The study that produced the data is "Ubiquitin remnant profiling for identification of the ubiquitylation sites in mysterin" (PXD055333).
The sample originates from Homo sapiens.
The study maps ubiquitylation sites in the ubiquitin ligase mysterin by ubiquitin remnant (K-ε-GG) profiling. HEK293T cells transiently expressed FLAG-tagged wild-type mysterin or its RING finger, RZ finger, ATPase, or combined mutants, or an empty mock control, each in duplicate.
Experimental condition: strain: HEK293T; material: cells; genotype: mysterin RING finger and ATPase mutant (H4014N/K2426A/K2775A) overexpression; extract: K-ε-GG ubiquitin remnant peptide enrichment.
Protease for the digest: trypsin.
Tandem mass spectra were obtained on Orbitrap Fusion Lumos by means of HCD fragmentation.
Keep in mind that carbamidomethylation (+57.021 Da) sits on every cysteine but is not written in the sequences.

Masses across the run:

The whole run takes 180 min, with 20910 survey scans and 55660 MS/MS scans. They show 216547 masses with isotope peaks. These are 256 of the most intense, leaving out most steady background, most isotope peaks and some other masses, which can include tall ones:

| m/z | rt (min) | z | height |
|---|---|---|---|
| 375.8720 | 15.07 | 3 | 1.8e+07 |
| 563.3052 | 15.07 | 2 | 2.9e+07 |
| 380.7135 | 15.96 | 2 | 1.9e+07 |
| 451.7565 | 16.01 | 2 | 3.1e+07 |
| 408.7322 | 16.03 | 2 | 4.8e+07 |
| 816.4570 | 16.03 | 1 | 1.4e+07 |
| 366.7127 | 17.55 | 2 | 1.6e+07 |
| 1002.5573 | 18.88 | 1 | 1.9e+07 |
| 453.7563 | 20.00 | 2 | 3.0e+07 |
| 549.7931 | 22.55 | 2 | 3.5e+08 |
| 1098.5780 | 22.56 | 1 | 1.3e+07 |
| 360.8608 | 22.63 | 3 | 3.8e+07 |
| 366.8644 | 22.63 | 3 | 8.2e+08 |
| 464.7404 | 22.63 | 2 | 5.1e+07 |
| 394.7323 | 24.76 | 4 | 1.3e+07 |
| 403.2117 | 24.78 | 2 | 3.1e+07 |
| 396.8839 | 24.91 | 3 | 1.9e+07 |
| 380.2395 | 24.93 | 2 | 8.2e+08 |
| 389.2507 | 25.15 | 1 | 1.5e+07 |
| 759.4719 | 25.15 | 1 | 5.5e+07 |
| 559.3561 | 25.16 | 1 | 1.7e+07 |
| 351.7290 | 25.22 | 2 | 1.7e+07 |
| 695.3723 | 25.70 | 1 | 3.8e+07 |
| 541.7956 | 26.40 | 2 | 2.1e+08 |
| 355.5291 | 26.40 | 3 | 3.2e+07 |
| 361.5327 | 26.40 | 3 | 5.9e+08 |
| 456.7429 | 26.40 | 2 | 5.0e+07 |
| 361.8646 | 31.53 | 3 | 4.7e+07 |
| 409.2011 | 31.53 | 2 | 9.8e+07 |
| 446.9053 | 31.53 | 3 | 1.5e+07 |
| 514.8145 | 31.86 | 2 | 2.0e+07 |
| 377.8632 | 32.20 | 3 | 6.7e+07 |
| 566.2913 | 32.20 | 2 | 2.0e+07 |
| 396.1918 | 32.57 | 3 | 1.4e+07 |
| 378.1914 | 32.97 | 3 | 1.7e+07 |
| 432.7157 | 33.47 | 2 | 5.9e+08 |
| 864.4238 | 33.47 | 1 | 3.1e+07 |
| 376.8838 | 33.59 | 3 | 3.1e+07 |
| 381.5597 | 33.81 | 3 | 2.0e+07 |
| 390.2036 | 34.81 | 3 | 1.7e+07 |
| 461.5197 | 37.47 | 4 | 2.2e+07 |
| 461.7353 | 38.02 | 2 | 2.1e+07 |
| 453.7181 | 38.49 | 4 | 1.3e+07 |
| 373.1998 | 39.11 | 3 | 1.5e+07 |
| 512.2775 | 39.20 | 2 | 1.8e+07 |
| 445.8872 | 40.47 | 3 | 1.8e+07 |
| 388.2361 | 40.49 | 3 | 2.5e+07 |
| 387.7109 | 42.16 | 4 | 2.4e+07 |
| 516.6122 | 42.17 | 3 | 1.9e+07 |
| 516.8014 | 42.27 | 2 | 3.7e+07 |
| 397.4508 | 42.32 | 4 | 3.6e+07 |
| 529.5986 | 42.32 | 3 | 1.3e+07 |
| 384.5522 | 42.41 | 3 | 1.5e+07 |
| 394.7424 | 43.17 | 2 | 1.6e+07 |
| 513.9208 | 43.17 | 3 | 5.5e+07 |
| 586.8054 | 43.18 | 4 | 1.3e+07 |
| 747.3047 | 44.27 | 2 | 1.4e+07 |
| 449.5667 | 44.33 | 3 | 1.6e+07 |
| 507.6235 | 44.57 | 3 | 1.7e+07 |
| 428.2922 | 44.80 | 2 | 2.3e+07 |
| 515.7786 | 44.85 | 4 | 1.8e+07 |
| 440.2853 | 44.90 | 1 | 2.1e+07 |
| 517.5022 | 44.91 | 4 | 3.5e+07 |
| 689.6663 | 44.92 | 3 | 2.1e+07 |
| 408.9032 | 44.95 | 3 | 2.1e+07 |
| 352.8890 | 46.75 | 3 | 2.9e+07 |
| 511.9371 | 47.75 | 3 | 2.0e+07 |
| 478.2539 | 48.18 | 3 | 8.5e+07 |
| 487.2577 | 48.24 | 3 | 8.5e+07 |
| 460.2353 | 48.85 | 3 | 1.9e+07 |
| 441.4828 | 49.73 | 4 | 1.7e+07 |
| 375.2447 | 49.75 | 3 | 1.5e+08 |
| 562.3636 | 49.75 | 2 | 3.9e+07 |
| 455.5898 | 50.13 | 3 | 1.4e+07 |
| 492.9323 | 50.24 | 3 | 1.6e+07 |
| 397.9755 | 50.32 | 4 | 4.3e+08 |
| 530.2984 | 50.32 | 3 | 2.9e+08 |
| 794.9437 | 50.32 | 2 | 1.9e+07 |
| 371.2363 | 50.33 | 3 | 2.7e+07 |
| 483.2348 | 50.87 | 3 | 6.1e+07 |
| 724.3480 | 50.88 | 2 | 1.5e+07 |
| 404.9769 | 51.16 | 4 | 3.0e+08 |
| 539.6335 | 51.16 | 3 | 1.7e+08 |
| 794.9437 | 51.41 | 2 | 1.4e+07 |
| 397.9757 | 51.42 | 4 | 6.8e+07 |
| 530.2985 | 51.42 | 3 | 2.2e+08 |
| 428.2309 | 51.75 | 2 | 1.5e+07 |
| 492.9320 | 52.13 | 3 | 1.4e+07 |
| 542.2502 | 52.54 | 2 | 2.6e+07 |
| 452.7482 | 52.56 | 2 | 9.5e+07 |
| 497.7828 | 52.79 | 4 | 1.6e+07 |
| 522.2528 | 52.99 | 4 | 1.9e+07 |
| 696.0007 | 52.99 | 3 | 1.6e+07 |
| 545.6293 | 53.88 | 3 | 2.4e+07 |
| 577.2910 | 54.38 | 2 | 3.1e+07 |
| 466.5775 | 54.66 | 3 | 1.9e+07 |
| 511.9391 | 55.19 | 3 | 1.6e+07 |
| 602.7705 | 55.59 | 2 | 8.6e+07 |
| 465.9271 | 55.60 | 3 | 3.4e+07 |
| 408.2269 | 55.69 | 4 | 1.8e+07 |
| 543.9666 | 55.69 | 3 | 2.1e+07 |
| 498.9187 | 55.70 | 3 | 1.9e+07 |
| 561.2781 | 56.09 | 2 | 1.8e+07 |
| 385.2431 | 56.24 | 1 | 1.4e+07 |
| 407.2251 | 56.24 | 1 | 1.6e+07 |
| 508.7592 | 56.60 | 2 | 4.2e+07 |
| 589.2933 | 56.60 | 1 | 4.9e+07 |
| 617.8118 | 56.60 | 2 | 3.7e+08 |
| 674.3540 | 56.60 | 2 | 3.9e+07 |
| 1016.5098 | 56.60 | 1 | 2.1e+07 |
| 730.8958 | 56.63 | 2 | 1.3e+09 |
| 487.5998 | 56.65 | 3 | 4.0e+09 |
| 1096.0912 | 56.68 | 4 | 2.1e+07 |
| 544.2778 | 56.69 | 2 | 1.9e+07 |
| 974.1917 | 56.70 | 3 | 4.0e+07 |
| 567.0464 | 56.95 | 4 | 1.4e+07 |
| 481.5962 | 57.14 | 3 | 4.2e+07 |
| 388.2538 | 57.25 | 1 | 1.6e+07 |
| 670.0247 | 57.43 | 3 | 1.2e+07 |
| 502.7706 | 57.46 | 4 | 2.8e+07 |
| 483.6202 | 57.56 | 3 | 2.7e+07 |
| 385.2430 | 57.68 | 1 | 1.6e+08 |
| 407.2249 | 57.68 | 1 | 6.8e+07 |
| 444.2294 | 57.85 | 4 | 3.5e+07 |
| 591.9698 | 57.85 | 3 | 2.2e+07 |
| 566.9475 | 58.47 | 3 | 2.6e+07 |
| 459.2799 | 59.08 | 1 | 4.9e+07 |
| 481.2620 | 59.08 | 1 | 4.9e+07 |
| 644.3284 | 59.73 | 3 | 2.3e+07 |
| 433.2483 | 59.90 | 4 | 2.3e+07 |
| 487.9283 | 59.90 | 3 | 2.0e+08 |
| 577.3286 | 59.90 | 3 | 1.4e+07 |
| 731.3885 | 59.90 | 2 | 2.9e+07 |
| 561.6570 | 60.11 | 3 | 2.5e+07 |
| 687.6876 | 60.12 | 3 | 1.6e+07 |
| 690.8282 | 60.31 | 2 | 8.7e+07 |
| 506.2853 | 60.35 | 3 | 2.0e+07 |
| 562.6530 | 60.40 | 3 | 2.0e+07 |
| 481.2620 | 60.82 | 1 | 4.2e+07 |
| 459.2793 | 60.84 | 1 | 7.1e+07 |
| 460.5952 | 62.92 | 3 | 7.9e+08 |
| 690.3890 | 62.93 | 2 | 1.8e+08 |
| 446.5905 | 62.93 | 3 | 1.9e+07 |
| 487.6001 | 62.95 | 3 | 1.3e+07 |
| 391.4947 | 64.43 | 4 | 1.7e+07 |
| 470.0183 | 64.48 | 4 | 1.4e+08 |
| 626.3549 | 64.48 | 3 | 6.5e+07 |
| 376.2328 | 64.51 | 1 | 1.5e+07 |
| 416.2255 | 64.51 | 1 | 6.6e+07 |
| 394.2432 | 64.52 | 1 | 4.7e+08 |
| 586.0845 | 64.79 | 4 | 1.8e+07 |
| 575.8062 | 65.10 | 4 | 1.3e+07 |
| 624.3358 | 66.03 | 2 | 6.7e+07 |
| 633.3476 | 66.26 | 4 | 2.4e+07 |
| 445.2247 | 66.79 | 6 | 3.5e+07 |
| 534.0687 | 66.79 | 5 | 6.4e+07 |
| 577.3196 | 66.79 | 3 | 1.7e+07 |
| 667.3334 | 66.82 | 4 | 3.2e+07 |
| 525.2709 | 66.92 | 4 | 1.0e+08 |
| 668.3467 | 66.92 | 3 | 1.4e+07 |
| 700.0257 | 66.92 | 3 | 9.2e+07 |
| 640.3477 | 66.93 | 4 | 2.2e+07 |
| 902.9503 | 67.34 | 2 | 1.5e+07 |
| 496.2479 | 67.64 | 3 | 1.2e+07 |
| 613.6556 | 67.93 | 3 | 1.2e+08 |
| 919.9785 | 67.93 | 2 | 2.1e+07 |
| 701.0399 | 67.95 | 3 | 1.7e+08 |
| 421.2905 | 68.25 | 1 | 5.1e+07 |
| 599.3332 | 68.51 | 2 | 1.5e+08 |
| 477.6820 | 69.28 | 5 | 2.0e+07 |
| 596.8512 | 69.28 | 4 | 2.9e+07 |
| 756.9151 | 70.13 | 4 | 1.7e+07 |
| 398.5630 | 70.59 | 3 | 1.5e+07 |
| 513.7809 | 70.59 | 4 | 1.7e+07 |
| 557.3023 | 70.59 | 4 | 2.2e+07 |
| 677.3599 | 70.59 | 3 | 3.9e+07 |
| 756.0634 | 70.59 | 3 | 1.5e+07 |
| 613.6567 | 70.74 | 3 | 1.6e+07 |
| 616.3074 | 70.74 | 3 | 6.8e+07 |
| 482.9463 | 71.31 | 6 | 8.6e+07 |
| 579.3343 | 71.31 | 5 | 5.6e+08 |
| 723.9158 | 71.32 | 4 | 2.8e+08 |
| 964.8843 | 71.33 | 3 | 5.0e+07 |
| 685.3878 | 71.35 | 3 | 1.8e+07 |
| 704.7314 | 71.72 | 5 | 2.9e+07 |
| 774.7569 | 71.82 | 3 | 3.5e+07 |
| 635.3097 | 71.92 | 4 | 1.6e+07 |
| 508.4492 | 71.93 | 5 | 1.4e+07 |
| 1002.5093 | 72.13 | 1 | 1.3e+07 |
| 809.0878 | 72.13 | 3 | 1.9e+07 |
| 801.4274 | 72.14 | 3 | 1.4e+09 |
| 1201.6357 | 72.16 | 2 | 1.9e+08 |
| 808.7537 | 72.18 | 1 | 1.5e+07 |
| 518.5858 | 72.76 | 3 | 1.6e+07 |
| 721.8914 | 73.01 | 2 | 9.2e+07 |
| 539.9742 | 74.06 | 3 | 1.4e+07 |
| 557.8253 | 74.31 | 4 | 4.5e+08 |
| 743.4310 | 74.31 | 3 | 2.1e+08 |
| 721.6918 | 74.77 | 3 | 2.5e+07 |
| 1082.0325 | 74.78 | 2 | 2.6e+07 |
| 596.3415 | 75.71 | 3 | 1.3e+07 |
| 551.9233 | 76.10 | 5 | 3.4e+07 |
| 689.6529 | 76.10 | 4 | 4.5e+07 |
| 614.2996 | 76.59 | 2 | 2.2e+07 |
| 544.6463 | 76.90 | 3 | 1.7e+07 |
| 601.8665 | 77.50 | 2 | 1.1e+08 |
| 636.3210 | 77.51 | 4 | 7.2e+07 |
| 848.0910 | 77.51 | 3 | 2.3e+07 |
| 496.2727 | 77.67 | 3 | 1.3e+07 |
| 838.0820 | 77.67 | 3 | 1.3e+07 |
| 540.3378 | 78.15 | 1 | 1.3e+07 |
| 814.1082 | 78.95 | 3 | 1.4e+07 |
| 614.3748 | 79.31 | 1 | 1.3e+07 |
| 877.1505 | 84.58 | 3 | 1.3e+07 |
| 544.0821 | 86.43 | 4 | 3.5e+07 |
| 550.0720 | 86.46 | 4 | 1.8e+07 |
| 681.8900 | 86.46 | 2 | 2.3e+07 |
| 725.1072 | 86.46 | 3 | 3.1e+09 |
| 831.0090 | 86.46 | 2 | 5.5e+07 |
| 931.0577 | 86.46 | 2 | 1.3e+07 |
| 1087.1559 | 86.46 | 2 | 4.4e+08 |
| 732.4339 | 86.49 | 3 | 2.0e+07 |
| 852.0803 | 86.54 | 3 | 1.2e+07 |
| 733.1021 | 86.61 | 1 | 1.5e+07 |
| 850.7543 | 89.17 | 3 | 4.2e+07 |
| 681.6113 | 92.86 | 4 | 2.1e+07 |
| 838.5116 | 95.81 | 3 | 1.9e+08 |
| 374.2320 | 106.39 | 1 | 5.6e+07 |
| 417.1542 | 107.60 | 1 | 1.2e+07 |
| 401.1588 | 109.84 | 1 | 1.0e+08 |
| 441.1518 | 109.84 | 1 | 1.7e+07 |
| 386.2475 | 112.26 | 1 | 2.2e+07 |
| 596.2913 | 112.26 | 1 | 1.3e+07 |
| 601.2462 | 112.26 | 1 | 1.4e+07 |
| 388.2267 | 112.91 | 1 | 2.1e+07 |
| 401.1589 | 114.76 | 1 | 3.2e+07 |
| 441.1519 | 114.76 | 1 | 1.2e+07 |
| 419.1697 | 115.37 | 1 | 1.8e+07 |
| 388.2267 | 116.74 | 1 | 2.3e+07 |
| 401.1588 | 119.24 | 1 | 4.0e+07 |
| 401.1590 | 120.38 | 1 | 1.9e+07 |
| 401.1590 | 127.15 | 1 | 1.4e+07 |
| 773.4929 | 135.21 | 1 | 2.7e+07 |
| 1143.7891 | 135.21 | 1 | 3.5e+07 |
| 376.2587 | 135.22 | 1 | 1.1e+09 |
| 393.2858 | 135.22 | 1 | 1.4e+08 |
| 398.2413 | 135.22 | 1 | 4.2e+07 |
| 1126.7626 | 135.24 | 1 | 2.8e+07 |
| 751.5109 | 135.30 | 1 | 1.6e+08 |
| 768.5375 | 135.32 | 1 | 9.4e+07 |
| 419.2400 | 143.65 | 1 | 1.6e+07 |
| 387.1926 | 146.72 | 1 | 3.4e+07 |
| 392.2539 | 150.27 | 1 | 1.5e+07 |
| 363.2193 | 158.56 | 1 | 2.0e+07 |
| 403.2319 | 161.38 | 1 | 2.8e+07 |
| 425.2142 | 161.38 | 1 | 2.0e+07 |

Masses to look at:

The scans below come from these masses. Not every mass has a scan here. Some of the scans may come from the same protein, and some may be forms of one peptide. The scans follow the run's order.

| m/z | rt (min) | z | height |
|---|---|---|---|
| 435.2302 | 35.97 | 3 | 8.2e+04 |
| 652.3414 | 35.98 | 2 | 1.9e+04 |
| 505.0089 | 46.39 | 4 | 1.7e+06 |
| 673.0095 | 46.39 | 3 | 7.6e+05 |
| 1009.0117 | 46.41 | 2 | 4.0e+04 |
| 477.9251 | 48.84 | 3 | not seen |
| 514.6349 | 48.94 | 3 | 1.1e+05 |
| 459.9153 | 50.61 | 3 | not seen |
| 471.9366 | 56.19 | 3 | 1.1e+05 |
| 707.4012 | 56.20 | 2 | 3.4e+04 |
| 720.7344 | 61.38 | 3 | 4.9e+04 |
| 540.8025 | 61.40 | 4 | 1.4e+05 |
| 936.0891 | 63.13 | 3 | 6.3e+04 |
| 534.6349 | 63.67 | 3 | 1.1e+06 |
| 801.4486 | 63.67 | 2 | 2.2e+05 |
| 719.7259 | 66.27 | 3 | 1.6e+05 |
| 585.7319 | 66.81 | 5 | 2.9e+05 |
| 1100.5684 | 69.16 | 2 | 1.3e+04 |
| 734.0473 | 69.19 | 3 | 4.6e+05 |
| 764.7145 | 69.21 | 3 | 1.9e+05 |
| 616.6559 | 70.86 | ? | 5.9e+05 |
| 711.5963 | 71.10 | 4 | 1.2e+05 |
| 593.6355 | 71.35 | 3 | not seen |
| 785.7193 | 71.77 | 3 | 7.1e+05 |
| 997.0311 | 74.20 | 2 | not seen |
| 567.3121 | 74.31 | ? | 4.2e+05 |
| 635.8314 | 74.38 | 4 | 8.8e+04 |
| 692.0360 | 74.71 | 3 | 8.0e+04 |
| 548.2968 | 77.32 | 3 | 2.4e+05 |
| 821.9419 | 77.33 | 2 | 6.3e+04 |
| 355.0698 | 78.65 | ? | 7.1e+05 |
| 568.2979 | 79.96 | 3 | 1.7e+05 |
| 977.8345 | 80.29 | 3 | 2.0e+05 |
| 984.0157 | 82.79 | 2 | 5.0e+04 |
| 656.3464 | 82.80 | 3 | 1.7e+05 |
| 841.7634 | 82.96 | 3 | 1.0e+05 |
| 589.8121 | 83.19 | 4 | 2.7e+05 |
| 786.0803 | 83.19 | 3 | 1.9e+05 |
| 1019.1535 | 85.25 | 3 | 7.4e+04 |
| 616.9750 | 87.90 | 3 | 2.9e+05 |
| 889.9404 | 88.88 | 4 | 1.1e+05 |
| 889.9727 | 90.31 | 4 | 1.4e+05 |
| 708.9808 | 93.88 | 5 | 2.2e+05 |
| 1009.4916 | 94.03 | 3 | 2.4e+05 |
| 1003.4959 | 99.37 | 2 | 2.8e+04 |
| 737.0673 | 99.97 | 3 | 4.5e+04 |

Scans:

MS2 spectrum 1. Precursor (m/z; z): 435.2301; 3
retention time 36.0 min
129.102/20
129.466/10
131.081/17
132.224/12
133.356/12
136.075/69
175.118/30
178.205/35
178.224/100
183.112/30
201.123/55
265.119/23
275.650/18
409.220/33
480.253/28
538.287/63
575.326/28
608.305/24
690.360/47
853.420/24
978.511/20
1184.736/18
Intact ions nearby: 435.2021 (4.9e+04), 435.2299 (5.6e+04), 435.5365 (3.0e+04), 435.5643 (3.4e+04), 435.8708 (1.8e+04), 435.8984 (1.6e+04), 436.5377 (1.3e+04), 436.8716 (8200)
Annotated peaks: imm Y 136.075, y8++ 538.287, a2 201.123, y3 409.220, y1 175.118, y4 480.253, y5 608.305, y7 978.511, b4-H2O++ 275.650
Top candidate: EVPK(gg)QQAAYR
Posterior probability: 99%

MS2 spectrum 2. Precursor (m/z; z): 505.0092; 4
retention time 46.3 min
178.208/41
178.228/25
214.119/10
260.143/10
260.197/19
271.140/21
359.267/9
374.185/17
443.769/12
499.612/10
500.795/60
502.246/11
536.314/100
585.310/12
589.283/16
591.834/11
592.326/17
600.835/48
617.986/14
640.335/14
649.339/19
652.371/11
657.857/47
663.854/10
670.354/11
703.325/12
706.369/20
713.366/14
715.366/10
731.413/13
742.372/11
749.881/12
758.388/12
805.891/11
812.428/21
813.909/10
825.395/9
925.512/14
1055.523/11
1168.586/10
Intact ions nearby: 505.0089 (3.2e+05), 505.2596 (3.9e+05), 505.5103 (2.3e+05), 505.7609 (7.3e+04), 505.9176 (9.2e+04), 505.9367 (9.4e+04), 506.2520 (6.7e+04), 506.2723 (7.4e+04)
Annotated peaks: y9++ 536.314, y8++ 500.795, y10++ 600.835, y11++ 657.857, y12-NH3++ 706.369, y11-NH3++ 649.339, y2 260.197, b2 374.185, y10-NH3++ 592.326, b4 589.283, y13++ 758.388, y13-NH3++ 749.881, y7++ 443.769, b5 703.325, y10-H2O++ 591.834, b3 502.246, y14-NH3++ 813.909, y3 359.267
Top candidate: MK(gg)QSNNEANLREEVLK
Posterior probability: 99%

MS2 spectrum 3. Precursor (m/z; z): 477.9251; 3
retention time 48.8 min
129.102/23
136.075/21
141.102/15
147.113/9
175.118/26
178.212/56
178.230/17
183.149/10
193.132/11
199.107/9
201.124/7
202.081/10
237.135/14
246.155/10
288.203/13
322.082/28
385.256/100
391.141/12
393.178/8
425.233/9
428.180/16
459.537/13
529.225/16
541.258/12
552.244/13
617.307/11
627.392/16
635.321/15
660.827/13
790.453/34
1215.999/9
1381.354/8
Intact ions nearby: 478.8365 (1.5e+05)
Annotated peaks: y3 385.256, y5 790.453, y1 175.118, imm Y 136.075, y4 627.392, b5 529.225, y2 288.203, int PSNEL 541.258, y3++ 193.132, int SN 202.081, b2 199.107
Top candidate: TPSNELYK(gg)PLR
Posterior probability: 99%

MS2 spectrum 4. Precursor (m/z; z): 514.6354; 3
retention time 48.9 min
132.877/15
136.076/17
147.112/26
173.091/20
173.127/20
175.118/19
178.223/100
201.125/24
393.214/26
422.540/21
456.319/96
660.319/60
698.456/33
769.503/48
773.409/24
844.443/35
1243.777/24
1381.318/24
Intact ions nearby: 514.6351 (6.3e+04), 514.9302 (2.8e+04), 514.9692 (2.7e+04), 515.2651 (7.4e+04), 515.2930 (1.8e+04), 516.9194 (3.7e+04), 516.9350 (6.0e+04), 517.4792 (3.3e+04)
Annotated peaks: y4 456.319, b6 660.319, y6 769.503, b8 844.443, y5 698.456, y1 147.112, b7 773.409
Top candidate: KTSEVDLAK(gg)PLVK
Posterior probability: 90%

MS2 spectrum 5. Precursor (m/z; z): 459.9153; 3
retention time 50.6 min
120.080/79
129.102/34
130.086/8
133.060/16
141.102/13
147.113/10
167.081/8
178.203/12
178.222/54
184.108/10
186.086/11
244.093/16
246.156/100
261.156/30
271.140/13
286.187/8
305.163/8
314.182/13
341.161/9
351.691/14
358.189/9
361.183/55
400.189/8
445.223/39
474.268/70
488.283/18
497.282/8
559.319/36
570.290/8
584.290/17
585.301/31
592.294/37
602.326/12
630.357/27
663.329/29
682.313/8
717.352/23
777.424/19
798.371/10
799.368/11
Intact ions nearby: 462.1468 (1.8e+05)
Annotated peaks: imm F 120.080, y5 559.319, y1-H2O 129.102, y2 261.156, y6 630.357, y7 777.424, y4 488.283, b4-NH3 584.290, y1 147.113, b3-H2O 341.161, y1-NH3 130.086
Top candidate: QMVK(gg)FAANINK
Posterior probability: 99%

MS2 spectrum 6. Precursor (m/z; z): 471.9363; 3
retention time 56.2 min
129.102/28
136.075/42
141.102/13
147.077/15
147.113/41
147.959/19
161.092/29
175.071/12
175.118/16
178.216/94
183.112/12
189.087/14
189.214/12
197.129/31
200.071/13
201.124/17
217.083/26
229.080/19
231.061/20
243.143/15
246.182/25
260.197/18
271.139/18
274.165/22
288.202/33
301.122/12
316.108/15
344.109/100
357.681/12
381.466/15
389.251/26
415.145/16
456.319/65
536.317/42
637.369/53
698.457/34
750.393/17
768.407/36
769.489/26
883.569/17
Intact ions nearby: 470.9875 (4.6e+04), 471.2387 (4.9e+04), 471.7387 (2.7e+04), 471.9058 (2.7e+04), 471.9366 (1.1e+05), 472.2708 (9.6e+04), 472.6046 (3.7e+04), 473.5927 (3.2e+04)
Against scan 4, this peptide measures about 128.10 Da lighter. Shared peaks include scan 4's y1, y4, y5 and y6.
Annotated peaks: y4 456.319, y1 147.113, y5 698.457, a2 161.092, y1-H2O 129.102, y6 769.489, y2 246.182, b2 189.087
Top candidate: TSEVDLAK(gg)PLVK
Posterior probability: 99%

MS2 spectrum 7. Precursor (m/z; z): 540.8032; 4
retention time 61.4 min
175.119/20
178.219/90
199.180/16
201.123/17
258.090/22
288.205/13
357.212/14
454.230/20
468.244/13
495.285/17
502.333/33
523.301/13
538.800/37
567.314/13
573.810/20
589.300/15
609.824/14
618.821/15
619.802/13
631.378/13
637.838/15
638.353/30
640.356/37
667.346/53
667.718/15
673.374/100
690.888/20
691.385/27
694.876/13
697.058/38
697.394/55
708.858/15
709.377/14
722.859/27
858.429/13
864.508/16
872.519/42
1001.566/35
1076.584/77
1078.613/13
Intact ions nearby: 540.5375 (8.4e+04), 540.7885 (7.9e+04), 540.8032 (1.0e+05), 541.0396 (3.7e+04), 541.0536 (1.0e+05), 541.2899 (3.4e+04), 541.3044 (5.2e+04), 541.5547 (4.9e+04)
Annotated peaks: y17+++ 673.374, y18+++ isotope 697.394, y8 872.519, y18+++ 697.058, y16+++ 640.356, y9 1001.566, y4 502.333, y11++ isotope 691.385, y11++ 690.888, y1 175.119, b13++ 708.858, y5 631.378, y2 288.205
Top candidate: AAVGRPLDK(gg)HEGALETLLR
Posterior probability: 98%

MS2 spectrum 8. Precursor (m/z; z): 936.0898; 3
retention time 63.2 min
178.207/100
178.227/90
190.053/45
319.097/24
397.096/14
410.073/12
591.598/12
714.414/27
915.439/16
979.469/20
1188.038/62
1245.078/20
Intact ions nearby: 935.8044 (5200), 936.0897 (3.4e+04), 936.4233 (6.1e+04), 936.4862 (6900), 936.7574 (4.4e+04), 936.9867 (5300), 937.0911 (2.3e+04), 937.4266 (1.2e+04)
Annotated peaks: y21++ 1188.038, b1 190.053, y5 714.414, b2 319.097, y17++ 979.469
Top candidate: (ac)-M(ox)ELGSCLEGGREAAEEEGEPEVK(gg)K
Posterior probability: 55%

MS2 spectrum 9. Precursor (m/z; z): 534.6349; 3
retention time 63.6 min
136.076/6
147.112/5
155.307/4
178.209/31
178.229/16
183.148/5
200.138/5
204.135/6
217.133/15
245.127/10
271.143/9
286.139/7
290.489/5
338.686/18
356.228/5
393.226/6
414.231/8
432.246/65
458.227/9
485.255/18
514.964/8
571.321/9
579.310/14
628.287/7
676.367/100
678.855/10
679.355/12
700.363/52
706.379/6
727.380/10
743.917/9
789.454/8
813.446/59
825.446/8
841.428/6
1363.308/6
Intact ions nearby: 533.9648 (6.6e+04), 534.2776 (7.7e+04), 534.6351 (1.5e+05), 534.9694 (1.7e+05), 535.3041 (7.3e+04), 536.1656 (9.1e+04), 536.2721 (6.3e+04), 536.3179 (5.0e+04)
Annotated peaks: y6 676.367, y4 432.246, b6 813.446, b5 700.363, y6++ 338.686, int PF-CO 217.133, y5 579.310, int PF 245.127, int SQEI 458.227, b4 571.321, y7 789.454, y4-H2O 414.231, int PST 286.139, b2 356.228, y1 147.112
Top candidate: LK(gg)SQEIIPFPSTK
Posterior probability: 99%

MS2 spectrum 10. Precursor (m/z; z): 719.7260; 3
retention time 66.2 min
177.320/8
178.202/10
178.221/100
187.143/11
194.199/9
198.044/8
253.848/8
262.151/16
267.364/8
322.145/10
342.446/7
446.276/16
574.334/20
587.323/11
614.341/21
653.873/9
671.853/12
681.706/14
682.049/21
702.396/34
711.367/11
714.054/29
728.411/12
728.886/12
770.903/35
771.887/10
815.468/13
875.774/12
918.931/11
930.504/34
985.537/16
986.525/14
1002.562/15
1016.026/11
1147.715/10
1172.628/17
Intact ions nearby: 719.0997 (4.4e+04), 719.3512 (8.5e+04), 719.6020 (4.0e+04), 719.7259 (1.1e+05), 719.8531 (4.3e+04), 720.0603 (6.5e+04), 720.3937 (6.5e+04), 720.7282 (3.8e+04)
Annotated peaks: y8 930.504, y6 702.396, p-NH3+++ 714.054, b9++ 614.341, y5 574.334, y9 1172.628, y4 446.276, b8 985.537, y7 815.468, b10++ 671.853
Top candidate: KTERDELLK(gg)DLQQSIAR
Posterior probability: 85%

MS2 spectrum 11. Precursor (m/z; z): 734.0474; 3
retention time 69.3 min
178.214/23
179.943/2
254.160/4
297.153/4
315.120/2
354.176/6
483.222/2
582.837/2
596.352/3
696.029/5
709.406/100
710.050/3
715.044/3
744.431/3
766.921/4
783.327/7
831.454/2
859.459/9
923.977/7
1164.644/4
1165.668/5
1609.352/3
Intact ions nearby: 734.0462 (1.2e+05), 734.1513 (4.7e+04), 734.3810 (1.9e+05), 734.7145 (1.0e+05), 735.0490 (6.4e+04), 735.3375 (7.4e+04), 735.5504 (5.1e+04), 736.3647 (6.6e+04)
Annotated peaks: y12++ 709.406, y15++ 859.459, b6 783.327, y16++ 923.977, b2 354.176, y2-H2O 254.160, y10 1164.644, y13++ 766.921, y5 596.352, b3 483.222, y10++ 582.837
Top candidate: (pyro)-QK(gg)ENADPRPPVQFPNLPR
Posterior probability: 90%

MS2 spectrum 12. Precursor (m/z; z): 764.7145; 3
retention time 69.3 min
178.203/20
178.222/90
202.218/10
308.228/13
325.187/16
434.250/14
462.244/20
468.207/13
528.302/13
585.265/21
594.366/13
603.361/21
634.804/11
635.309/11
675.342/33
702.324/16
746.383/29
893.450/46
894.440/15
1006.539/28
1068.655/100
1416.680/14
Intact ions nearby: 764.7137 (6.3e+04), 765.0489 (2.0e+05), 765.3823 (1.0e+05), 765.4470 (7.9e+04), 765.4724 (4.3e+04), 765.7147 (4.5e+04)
Annotated peaks: y8 893.450, y6 675.342, y7 746.383, y9 1006.539, b10-H2O++ 585.265, b5 702.324, b11-H2O++ isotope 635.309, b11-H2O++ 634.804
Top candidate: K(gg)MQEAPESATVIFAGDTNLR
Posterior probability: 90%

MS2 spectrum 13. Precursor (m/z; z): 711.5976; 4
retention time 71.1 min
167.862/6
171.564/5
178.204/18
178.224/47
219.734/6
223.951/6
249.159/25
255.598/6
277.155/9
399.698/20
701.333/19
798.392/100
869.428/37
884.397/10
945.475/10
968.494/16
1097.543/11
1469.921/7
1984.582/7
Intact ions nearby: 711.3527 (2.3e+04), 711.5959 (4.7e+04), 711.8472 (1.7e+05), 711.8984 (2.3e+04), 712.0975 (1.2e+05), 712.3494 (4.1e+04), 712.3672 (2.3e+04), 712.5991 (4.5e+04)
Annotated peaks: y6 798.392, y7 869.428, a2 249.159, y6++ 399.698, y5 701.333, y8 968.494, y9 1097.543, b8-H2O 945.475, y15++ 884.397, b2 277.155
Top candidate: YLAK(gg)NSATLFSASDYEVAPPEYHR
Posterior probability: 90%

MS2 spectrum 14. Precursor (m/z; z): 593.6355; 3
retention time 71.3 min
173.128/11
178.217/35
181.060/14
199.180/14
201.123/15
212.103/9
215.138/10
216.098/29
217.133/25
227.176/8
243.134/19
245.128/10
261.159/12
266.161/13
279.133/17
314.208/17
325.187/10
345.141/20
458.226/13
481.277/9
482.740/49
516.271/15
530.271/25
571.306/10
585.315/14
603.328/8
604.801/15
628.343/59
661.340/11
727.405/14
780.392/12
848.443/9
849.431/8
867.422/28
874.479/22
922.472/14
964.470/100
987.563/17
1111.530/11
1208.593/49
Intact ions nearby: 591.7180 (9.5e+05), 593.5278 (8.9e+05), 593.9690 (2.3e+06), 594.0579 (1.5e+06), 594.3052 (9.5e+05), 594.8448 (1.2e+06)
Annotated peaks: y7 964.470, y9 1208.593, y7++ 482.740, b2 216.098, y6 867.422, int PF-CO 217.133, b3 345.141, int EI 243.134, y9++ 604.801, int II-CO 199.180, b4 458.226, y5 780.392, y10++ 661.340, y8 1111.530, b5 571.306, int PF 245.128, int EI-CO 215.138, int II 227.176
Top candidate: SQEIIPFPSTK(gg)MMR
Posterior probability: 99%

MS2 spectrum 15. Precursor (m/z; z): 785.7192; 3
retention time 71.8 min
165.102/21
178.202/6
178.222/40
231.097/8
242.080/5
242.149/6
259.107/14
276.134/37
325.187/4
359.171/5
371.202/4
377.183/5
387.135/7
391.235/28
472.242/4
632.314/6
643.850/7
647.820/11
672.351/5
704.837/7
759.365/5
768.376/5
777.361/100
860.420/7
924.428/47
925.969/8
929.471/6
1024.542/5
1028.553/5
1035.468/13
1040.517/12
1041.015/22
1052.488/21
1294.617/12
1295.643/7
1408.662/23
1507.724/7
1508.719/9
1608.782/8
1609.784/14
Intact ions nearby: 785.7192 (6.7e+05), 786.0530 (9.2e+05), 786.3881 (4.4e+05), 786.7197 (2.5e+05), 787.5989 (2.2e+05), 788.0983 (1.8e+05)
Annotated peaks: y6 777.361, y7 924.428, b2 276.134, y3 391.235, y10 1408.662, y16++ isotope 1041.015, y8 1052.488, b2-NH3 259.107, y12 isotope 1609.784, y8-NH3 1035.468, y9 1294.617, y16++ 1040.517, y9++ 647.820, y11 isotope 1508.719, y12 1608.782, int TE 231.097, y13-NH3++ 860.420, y10++ 704.837, int PCE 387.135, y11 1507.724, int IQ 242.149, int NK(gg)QF 632.314, b8-H2O 929.471, b3 377.183, b3-H2O 359.171, int K(gg)Q 371.202, int QTEI 472.242
Top candidate: FQTEIQTVNK(gg)QFPCEPFK
Posterior probability: 99%

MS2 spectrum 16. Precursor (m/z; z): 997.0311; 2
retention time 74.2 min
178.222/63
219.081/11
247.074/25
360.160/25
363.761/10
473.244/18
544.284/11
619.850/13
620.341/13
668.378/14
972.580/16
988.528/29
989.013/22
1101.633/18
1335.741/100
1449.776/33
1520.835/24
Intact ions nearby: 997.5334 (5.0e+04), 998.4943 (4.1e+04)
Annotated peaks: y10 1335.741, y11 1449.776, p-NH3++ 988.528, b2 247.074, b3 360.160, y12 1520.835, b4 473.244, y8 1101.633, y7 972.580, y10++ 668.378, y9++ 619.850, b5 544.284, a2 219.081
Top candidate: DMLLANPHELSLLK(gg)ER
Posterior probability: 99%

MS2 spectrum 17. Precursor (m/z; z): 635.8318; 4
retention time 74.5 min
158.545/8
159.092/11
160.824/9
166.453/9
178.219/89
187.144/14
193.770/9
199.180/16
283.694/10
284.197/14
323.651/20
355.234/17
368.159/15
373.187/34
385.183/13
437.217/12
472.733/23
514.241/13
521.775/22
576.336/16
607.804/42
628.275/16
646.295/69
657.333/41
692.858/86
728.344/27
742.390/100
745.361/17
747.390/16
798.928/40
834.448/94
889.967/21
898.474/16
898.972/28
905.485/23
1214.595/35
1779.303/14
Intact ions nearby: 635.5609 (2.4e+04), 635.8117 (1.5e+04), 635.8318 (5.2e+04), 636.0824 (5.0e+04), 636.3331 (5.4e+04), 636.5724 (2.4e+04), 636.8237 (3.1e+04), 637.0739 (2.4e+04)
Annotated peaks: y13++ 742.390, y6 834.448, y12++ 692.858, b5 646.295, y10++ 607.804, y11++ 657.333, y14++ 798.928, y10 1214.595, y16++ isotope 898.972, y7 905.485, y8++ 521.775, y16-NH3++ 889.967, b6 745.361, int ALVA 355.234, b5-H2O 628.275, y16++ 898.474, b3-NH3 368.159, int ALV 284.197, b3 385.183, b4-H2O 514.241
Top candidate: QQQFNVQALVAVGDHASK(gg)QMVK
Posterior probability: 65%
Runners-up: QQQFNVQALVAVGDHASKQMVK(gg) 35%
Localization is not certain.

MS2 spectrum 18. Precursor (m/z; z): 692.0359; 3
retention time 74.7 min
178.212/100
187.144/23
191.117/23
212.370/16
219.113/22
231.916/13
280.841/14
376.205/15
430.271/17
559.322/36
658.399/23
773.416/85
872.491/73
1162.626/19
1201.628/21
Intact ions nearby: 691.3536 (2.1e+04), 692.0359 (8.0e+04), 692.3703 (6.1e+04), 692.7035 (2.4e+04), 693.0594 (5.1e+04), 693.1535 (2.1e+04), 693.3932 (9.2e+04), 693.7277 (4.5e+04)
Annotated peaks: y7 773.416, y8 872.491, y5 559.322, a2 191.117, y6 658.399, b2 219.113, y11 1201.628, y4 430.271
Top candidate: FAANINK(gg)ESIVDVEGVVR
Posterior probability: 90%

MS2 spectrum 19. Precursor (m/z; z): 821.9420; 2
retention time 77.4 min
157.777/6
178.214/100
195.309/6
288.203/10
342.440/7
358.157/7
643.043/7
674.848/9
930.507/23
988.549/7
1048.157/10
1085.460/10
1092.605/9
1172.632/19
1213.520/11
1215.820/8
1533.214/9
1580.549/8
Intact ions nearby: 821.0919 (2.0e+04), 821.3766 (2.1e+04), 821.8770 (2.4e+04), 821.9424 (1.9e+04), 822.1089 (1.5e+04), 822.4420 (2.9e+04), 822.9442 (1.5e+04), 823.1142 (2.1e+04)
Annotated peaks: y8 930.507, y9 1172.632, b3 358.157
Top candidate: DELLK(gg)DLQQSIAR
Posterior probability: 90%

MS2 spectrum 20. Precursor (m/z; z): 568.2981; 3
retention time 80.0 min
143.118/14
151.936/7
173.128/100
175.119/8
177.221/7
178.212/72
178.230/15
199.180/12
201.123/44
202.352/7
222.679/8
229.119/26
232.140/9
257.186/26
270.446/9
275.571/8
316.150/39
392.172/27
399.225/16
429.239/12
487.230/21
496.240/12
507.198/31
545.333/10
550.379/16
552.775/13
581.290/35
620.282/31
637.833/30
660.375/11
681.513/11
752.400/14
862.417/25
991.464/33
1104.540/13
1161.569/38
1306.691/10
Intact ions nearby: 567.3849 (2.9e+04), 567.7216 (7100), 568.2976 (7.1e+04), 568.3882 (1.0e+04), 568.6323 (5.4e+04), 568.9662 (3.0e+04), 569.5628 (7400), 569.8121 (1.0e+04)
Annotated peaks: a2 173.128, b2 201.123, b3 316.150, y9 1161.569, y9++ 581.290, y7 991.464, y5 620.282, y4 507.198, y10++ 637.833, y3 392.172, int LD 229.119, y6 862.417, y7-H2O++ 487.230, int DLLG 399.225, y8 1104.540, y8++ 552.775, b4 429.239, y7++ 496.240, y2 232.140, y1 175.119
Top candidate: SLDLLGLEK(gg)LDCGR
Posterior probability: 99%

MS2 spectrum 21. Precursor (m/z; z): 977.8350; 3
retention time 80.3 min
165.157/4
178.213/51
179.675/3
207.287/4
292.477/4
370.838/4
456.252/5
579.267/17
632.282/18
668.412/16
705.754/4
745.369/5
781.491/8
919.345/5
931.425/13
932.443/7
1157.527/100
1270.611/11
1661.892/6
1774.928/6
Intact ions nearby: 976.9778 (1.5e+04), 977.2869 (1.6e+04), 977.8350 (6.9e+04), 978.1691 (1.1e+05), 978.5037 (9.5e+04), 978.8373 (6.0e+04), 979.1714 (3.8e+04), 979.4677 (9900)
Annotated peaks: y10 1157.527, y5 632.282, y10++ 579.267, b5 668.412, y8 931.425, y11 1270.611, b6 781.491, b15 1661.892, y6 745.369, b3 456.252
Top candidate: K(gg)NVLVIGTTGSQTTFLPEGELPECAR
Posterior probability: 90%

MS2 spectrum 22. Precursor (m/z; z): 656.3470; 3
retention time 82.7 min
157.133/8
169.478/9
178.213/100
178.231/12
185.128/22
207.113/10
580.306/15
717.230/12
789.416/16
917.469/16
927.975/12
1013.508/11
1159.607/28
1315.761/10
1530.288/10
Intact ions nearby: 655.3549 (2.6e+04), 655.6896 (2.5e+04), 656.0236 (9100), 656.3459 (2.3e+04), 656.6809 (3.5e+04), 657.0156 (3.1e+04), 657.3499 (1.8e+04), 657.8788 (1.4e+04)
Annotated peaks: y9 1159.607, b2 185.128, y7 789.416, y8 917.469, y9++ 580.306, a2 157.133
Top candidate: IAFFSELK(gg)QDTQNALK
Posterior probability: 90%

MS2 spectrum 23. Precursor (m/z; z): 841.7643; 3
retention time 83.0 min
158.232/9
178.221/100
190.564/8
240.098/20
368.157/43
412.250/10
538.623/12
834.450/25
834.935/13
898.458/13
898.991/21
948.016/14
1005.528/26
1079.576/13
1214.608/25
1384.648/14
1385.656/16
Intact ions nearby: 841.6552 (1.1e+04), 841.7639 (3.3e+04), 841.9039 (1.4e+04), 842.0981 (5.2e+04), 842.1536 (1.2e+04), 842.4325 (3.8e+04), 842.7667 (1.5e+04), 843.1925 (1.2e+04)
Annotated peaks: b3 368.157, y6 834.450, y10 1214.608, b2 240.098, y17++ 948.016
Top candidate: (pyro)-QQQFNVQALVAVGDHASK(gg)QMVK
Posterior probability: 60%

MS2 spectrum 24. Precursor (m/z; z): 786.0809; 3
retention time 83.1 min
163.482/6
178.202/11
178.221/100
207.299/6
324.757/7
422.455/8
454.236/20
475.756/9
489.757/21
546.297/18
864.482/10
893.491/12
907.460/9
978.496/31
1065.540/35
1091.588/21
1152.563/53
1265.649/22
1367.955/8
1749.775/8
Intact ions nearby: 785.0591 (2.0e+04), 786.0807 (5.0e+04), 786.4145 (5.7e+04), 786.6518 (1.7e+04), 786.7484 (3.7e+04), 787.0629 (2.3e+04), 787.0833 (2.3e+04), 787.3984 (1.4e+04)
Annotated peaks: y9 1152.563, y8 1065.540, b9 978.496, y10 1265.649, b9++ 489.757, b10 1091.588, b8++ 454.236, b10++ 546.297, y6 893.491, b8 907.460
Top candidate: ERNPPLAEALLSGDLEK(gg)FSR
Posterior probability: 90%

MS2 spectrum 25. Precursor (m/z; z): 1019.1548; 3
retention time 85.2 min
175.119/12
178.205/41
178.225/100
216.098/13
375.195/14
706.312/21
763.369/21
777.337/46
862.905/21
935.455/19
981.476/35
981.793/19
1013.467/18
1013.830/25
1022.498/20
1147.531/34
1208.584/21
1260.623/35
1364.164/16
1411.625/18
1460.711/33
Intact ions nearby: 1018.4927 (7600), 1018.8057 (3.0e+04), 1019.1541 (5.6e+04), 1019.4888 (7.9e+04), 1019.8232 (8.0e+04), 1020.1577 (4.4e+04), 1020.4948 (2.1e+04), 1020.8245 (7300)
Annotated peaks: y7 777.337, y10 1260.623, y9 1147.531, y12 1460.711, b12++ 706.312, b15++ 862.905, b9-NH3 1022.498, p-NH3+++ 1013.467, b12 1411.625, y3 375.195, y1 175.119
Top candidate: EDVRPEEIADQELAEALQK(gg)SAEDAER
Posterior probability: 90%

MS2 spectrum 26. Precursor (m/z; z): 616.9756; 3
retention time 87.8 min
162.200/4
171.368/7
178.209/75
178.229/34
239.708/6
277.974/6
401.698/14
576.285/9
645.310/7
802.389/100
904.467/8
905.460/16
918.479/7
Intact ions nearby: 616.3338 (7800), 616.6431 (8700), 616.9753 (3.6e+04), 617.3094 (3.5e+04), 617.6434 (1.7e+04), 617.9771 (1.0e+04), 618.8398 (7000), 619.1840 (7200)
Annotated peaks: no assignments
Top candidate: no confident match

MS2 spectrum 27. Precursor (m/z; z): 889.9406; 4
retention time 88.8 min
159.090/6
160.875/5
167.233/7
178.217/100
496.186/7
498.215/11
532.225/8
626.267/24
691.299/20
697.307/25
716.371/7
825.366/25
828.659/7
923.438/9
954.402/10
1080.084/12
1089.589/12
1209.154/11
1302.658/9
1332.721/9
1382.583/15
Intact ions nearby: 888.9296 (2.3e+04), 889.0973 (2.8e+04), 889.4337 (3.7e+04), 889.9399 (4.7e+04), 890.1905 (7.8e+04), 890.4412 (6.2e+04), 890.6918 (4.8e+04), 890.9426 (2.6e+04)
Annotated peaks: y5 697.307, y6 825.366, y4 626.267, y12++ 691.299, b18-NH3++ 1080.084, y3 498.215, b21++ 1209.154, y7 954.402, b5 532.225
Top candidate: TSEVDLAK(gg)PLVKFIQQTYPSGGEEQAQYCR
Posterior probability: 45%
Runners-up: TSEVDLAKPLVK(gg)FIQQTYPSGGEEQAQYCR 45%
Localization is not certain.

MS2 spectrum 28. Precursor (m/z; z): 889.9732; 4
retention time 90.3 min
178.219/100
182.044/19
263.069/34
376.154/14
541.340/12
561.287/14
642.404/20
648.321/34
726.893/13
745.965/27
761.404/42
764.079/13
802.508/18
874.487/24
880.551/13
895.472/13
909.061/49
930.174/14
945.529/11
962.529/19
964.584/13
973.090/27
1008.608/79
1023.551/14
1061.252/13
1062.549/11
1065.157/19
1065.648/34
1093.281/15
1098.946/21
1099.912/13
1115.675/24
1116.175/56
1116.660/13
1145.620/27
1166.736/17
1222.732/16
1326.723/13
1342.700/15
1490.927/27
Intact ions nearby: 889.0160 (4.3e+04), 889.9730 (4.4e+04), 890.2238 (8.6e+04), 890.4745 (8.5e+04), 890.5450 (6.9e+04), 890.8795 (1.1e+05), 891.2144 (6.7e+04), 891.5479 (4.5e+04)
Annotated peaks: y7 761.404, y6 648.321, b2 263.069, y11 1145.620, y8 874.487, y29+++ 1098.946, y27+++ 1023.551, b3 376.154, y5 561.287, y28+++ 1061.252, y14++ 726.893, y9 945.529
Top candidate: DM(ox)LLANPHELSLLK(gg)ERNPPLAEALLSGDLEK
Posterior probability: 90%

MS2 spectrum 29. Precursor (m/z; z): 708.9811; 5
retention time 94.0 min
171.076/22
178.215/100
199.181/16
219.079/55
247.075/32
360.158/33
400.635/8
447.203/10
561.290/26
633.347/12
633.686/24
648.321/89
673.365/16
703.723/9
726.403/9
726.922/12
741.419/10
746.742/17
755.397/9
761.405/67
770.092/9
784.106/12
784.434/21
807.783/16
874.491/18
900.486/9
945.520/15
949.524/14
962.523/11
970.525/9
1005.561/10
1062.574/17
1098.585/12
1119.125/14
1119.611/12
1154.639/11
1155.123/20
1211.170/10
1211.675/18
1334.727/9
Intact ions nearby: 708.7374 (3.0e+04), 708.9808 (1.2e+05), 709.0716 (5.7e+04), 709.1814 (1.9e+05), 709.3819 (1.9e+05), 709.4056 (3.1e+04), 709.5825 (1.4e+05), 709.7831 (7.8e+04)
Against scan 28, this peptide measures about 15.99 Da lighter. Recurring here: scan 28's y5, y6, y7, y8 and y9. Moved by the same mass: that scan's b2 to 247.075, b3 to 360.158.
Annotated peaks: y6 648.321, y7 761.405, a2 219.079, b3 360.158, b2 247.075, y5 561.290, y8 874.491, y9 945.520
Top candidate: DMLLANPHELSLLK(gg)ERNPPLAEALLSGDLEK
Posterior probability: 60%

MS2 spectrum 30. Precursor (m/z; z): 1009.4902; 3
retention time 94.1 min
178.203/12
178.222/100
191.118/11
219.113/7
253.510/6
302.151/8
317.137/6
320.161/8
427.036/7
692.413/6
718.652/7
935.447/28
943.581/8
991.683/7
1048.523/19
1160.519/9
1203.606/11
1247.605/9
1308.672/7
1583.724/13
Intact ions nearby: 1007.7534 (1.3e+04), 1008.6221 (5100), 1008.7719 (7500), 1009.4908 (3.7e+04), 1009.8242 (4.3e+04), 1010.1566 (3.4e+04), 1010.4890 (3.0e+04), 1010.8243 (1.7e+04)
Annotated peaks: y7 935.447, y8 1048.523, y12 1583.724, a2 191.118, y19++ 1203.606, b3-H2O 302.151, b3 320.161, b2 219.113, y10 1308.672
Top candidate: AFTVDSPVQQALWCDFIISQDK(gg)SEK
Posterior probability: 90%

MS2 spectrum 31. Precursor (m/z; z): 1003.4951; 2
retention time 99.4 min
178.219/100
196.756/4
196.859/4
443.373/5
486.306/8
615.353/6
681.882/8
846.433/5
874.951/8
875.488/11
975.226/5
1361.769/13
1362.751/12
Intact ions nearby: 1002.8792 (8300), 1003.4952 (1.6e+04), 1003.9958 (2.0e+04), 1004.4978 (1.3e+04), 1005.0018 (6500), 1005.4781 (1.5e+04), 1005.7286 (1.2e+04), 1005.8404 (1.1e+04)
Annotated peaks: y10 1361.769, y7 875.488, y4 486.306, y5 615.353
Top candidate: (pyro)-QFPCEPFK(gg)FLEPTLR
Posterior probability: 90%

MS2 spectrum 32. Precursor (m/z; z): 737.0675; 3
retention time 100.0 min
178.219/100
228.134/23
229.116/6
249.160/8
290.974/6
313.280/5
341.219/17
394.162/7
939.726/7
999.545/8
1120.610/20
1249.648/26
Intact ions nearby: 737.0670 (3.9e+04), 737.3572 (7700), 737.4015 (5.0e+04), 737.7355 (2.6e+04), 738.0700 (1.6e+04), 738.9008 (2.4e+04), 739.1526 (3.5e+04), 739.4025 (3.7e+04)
Annotated peaks: y10 1249.648, b2 228.134, y9 1120.610, b3 341.219, int TEY 394.162
Top candidate: LNLLTEYIEGGTLK(gg)DFLR
Posterior probability: 60%

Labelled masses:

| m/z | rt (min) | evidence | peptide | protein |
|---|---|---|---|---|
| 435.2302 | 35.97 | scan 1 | EVPK(gg)QQAAYR | RCC2 |
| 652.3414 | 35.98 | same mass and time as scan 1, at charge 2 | EVPK(gg)QQAAYR | RCC2 |
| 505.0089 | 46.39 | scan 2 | MK(gg)QSNNEANLREEVLK | PDCD6IP |
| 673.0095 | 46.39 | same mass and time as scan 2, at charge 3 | MK(gg)QSNNEANLREEVLK | PDCD6IP |
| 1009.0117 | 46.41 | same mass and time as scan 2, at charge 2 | MK(gg)QSNNEANLREEVLK | PDCD6IP |
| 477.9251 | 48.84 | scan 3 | TPSNELYK(gg)PLR | PDCD6IP |
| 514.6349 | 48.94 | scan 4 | KTSEVDLAK(gg)PLVK | PDCD6IP |
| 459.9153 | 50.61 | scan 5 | QMVK(gg)FAANINK | DARS1 |
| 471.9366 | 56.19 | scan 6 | TSEVDLAK(gg)PLVK | PDCD6IP |
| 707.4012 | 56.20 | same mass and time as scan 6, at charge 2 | TSEVDLAK(gg)PLVK | PDCD6IP |
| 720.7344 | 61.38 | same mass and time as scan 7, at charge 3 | AAVGRPLDK(gg)HEGALETLLR | PDCD6IP |
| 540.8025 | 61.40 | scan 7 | AAVGRPLDK(gg)HEGALETLLR | PDCD6IP |
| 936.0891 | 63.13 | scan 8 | (ac)-M(ox)ELGSCLEGGREAAEEEGEPEVK(gg)K (uncertain) | TDP2, if the peptide is right |
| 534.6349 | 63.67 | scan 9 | LK(gg)SQEIIPFPSTK | TDP2 |
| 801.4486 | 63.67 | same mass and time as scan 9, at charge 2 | LK(gg)SQEIIPFPSTK | TDP2 |
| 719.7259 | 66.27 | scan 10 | KTERDELLK(gg)DLQQSIAR | PDCD6IP |
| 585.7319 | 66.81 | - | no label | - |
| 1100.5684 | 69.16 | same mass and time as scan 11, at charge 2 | (pyro)-QK(gg)ENADPRPPVQFPNLPR | DDI2 |
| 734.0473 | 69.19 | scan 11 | (pyro)-QK(gg)ENADPRPPVQFPNLPR | DDI2 |
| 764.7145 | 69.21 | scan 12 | K(gg)MQEAPESATVIFAGDTNLR | TDP2 |
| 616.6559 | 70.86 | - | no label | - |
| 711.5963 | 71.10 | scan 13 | YLAK(gg)NSATLFSASDYEVAPPEYHR | MORF4L1 |
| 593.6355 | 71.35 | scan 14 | SQEIIPFPSTK(gg)MMR | TDP2 |
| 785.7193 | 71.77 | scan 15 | FQTEIQTVNK(gg)QFPCEPFK | DARS1 |
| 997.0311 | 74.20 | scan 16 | DMLLANPHELSLLK(gg)ER | DDI2 |
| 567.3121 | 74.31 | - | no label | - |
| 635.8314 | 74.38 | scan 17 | QQQFNVQALVAVGDHASK(gg)QMVK (site uncertain) | DARS1 |
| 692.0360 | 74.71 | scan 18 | FAANINK(gg)ESIVDVEGVVR | DARS1 |
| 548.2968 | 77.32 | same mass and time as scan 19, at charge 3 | DELLK(gg)DLQQSIAR | PDCD6IP |
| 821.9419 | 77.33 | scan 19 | DELLK(gg)DLQQSIAR | PDCD6IP |
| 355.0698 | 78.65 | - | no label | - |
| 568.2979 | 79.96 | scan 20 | SLDLLGLEK(gg)LDCGR | TDP2 |
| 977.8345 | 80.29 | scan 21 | K(gg)NVLVIGTTGSQTTFLPEGELPECAR | DDI2 |
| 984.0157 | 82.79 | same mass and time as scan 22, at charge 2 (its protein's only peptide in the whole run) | IAFFSELK(gg)QDTQNALK | TRAPPC11 (rests on one peptide) |
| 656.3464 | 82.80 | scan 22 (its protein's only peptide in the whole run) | IAFFSELK(gg)QDTQNALK | TRAPPC11 (rests on one peptide) |
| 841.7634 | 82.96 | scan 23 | (pyro)-QQQFNVQALVAVGDHASK(gg)QMVK (uncertain) | DARS1, if the peptide is right |
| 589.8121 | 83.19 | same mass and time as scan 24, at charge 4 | ERNPPLAEALLSGDLEK(gg)FSR | DDI2 |
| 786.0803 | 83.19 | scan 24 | ERNPPLAEALLSGDLEK(gg)FSR | DDI2 |
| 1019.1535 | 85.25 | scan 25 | EDVRPEEIADQELAEALQK(gg)SAEDAER | DDI2 |
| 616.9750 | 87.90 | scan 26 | no label | - |
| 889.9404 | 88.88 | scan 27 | TSEVDLAK(gg)PLVKFIQQTYPSGGEEQAQYCR (site uncertain) | PDCD6IP |
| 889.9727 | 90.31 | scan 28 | DM(ox)LLANPHELSLLK(gg)ERNPPLAEALLSGDLEK | DDI2 |
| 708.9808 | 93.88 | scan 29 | DMLLANPHELSLLK(gg)ERNPPLAEALLSGDLEK (uncertain) | DDI2, if the peptide is right |
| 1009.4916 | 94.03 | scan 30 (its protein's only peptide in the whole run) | AFTVDSPVQQALWCDFIISQDK(gg)SEK | ANAPC1 (rests on one peptide) |
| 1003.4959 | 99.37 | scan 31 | (pyro)-QFPCEPFK(gg)FLEPTLR | DARS1 |
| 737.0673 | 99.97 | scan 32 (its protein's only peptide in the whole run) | LNLLTEYIEGGTLK(gg)DFLR (uncertain) | LIMK2, if the peptide is right (rests on one peptide) |

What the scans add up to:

- Scans 2, 3, 4, 6, 7, 10, 19 and 27: 8 peptides of Programmed cell death 6-interacting protein (PDCD6IP, Q8WUM4). These scans cover residues 11-41, 52-70, 479-489, 639-654 and 699-715 of its 868 residues.
- Scans 5, 15, 17, 18 and 31: 5 peptides of Aspartate--tRNA ligase, cytoplasmic (DARS1, P14868). These scans cover residues 82-121 and 321-345 of its 501 residues. Scan 23 may belong here too.
- Scans 9, 12, 14 and 20: 4 peptides of Tyrosyl-DNA phosphodiesterase 2 (TDP2, O95551). These scans cover residues 191-206, 247-266 and 333-346 of its 362 residues. Scan 8 may belong here too.
- Scans 11, 16, 21, 24, 25 and 28: 6 peptides of Protein DDI1 homolog 2 (DDI2, Q5TDH0). These scans cover residues 76-93, 140-173, 338-363 and 371-396 of its 399 residues. Scan 29 may belong here too.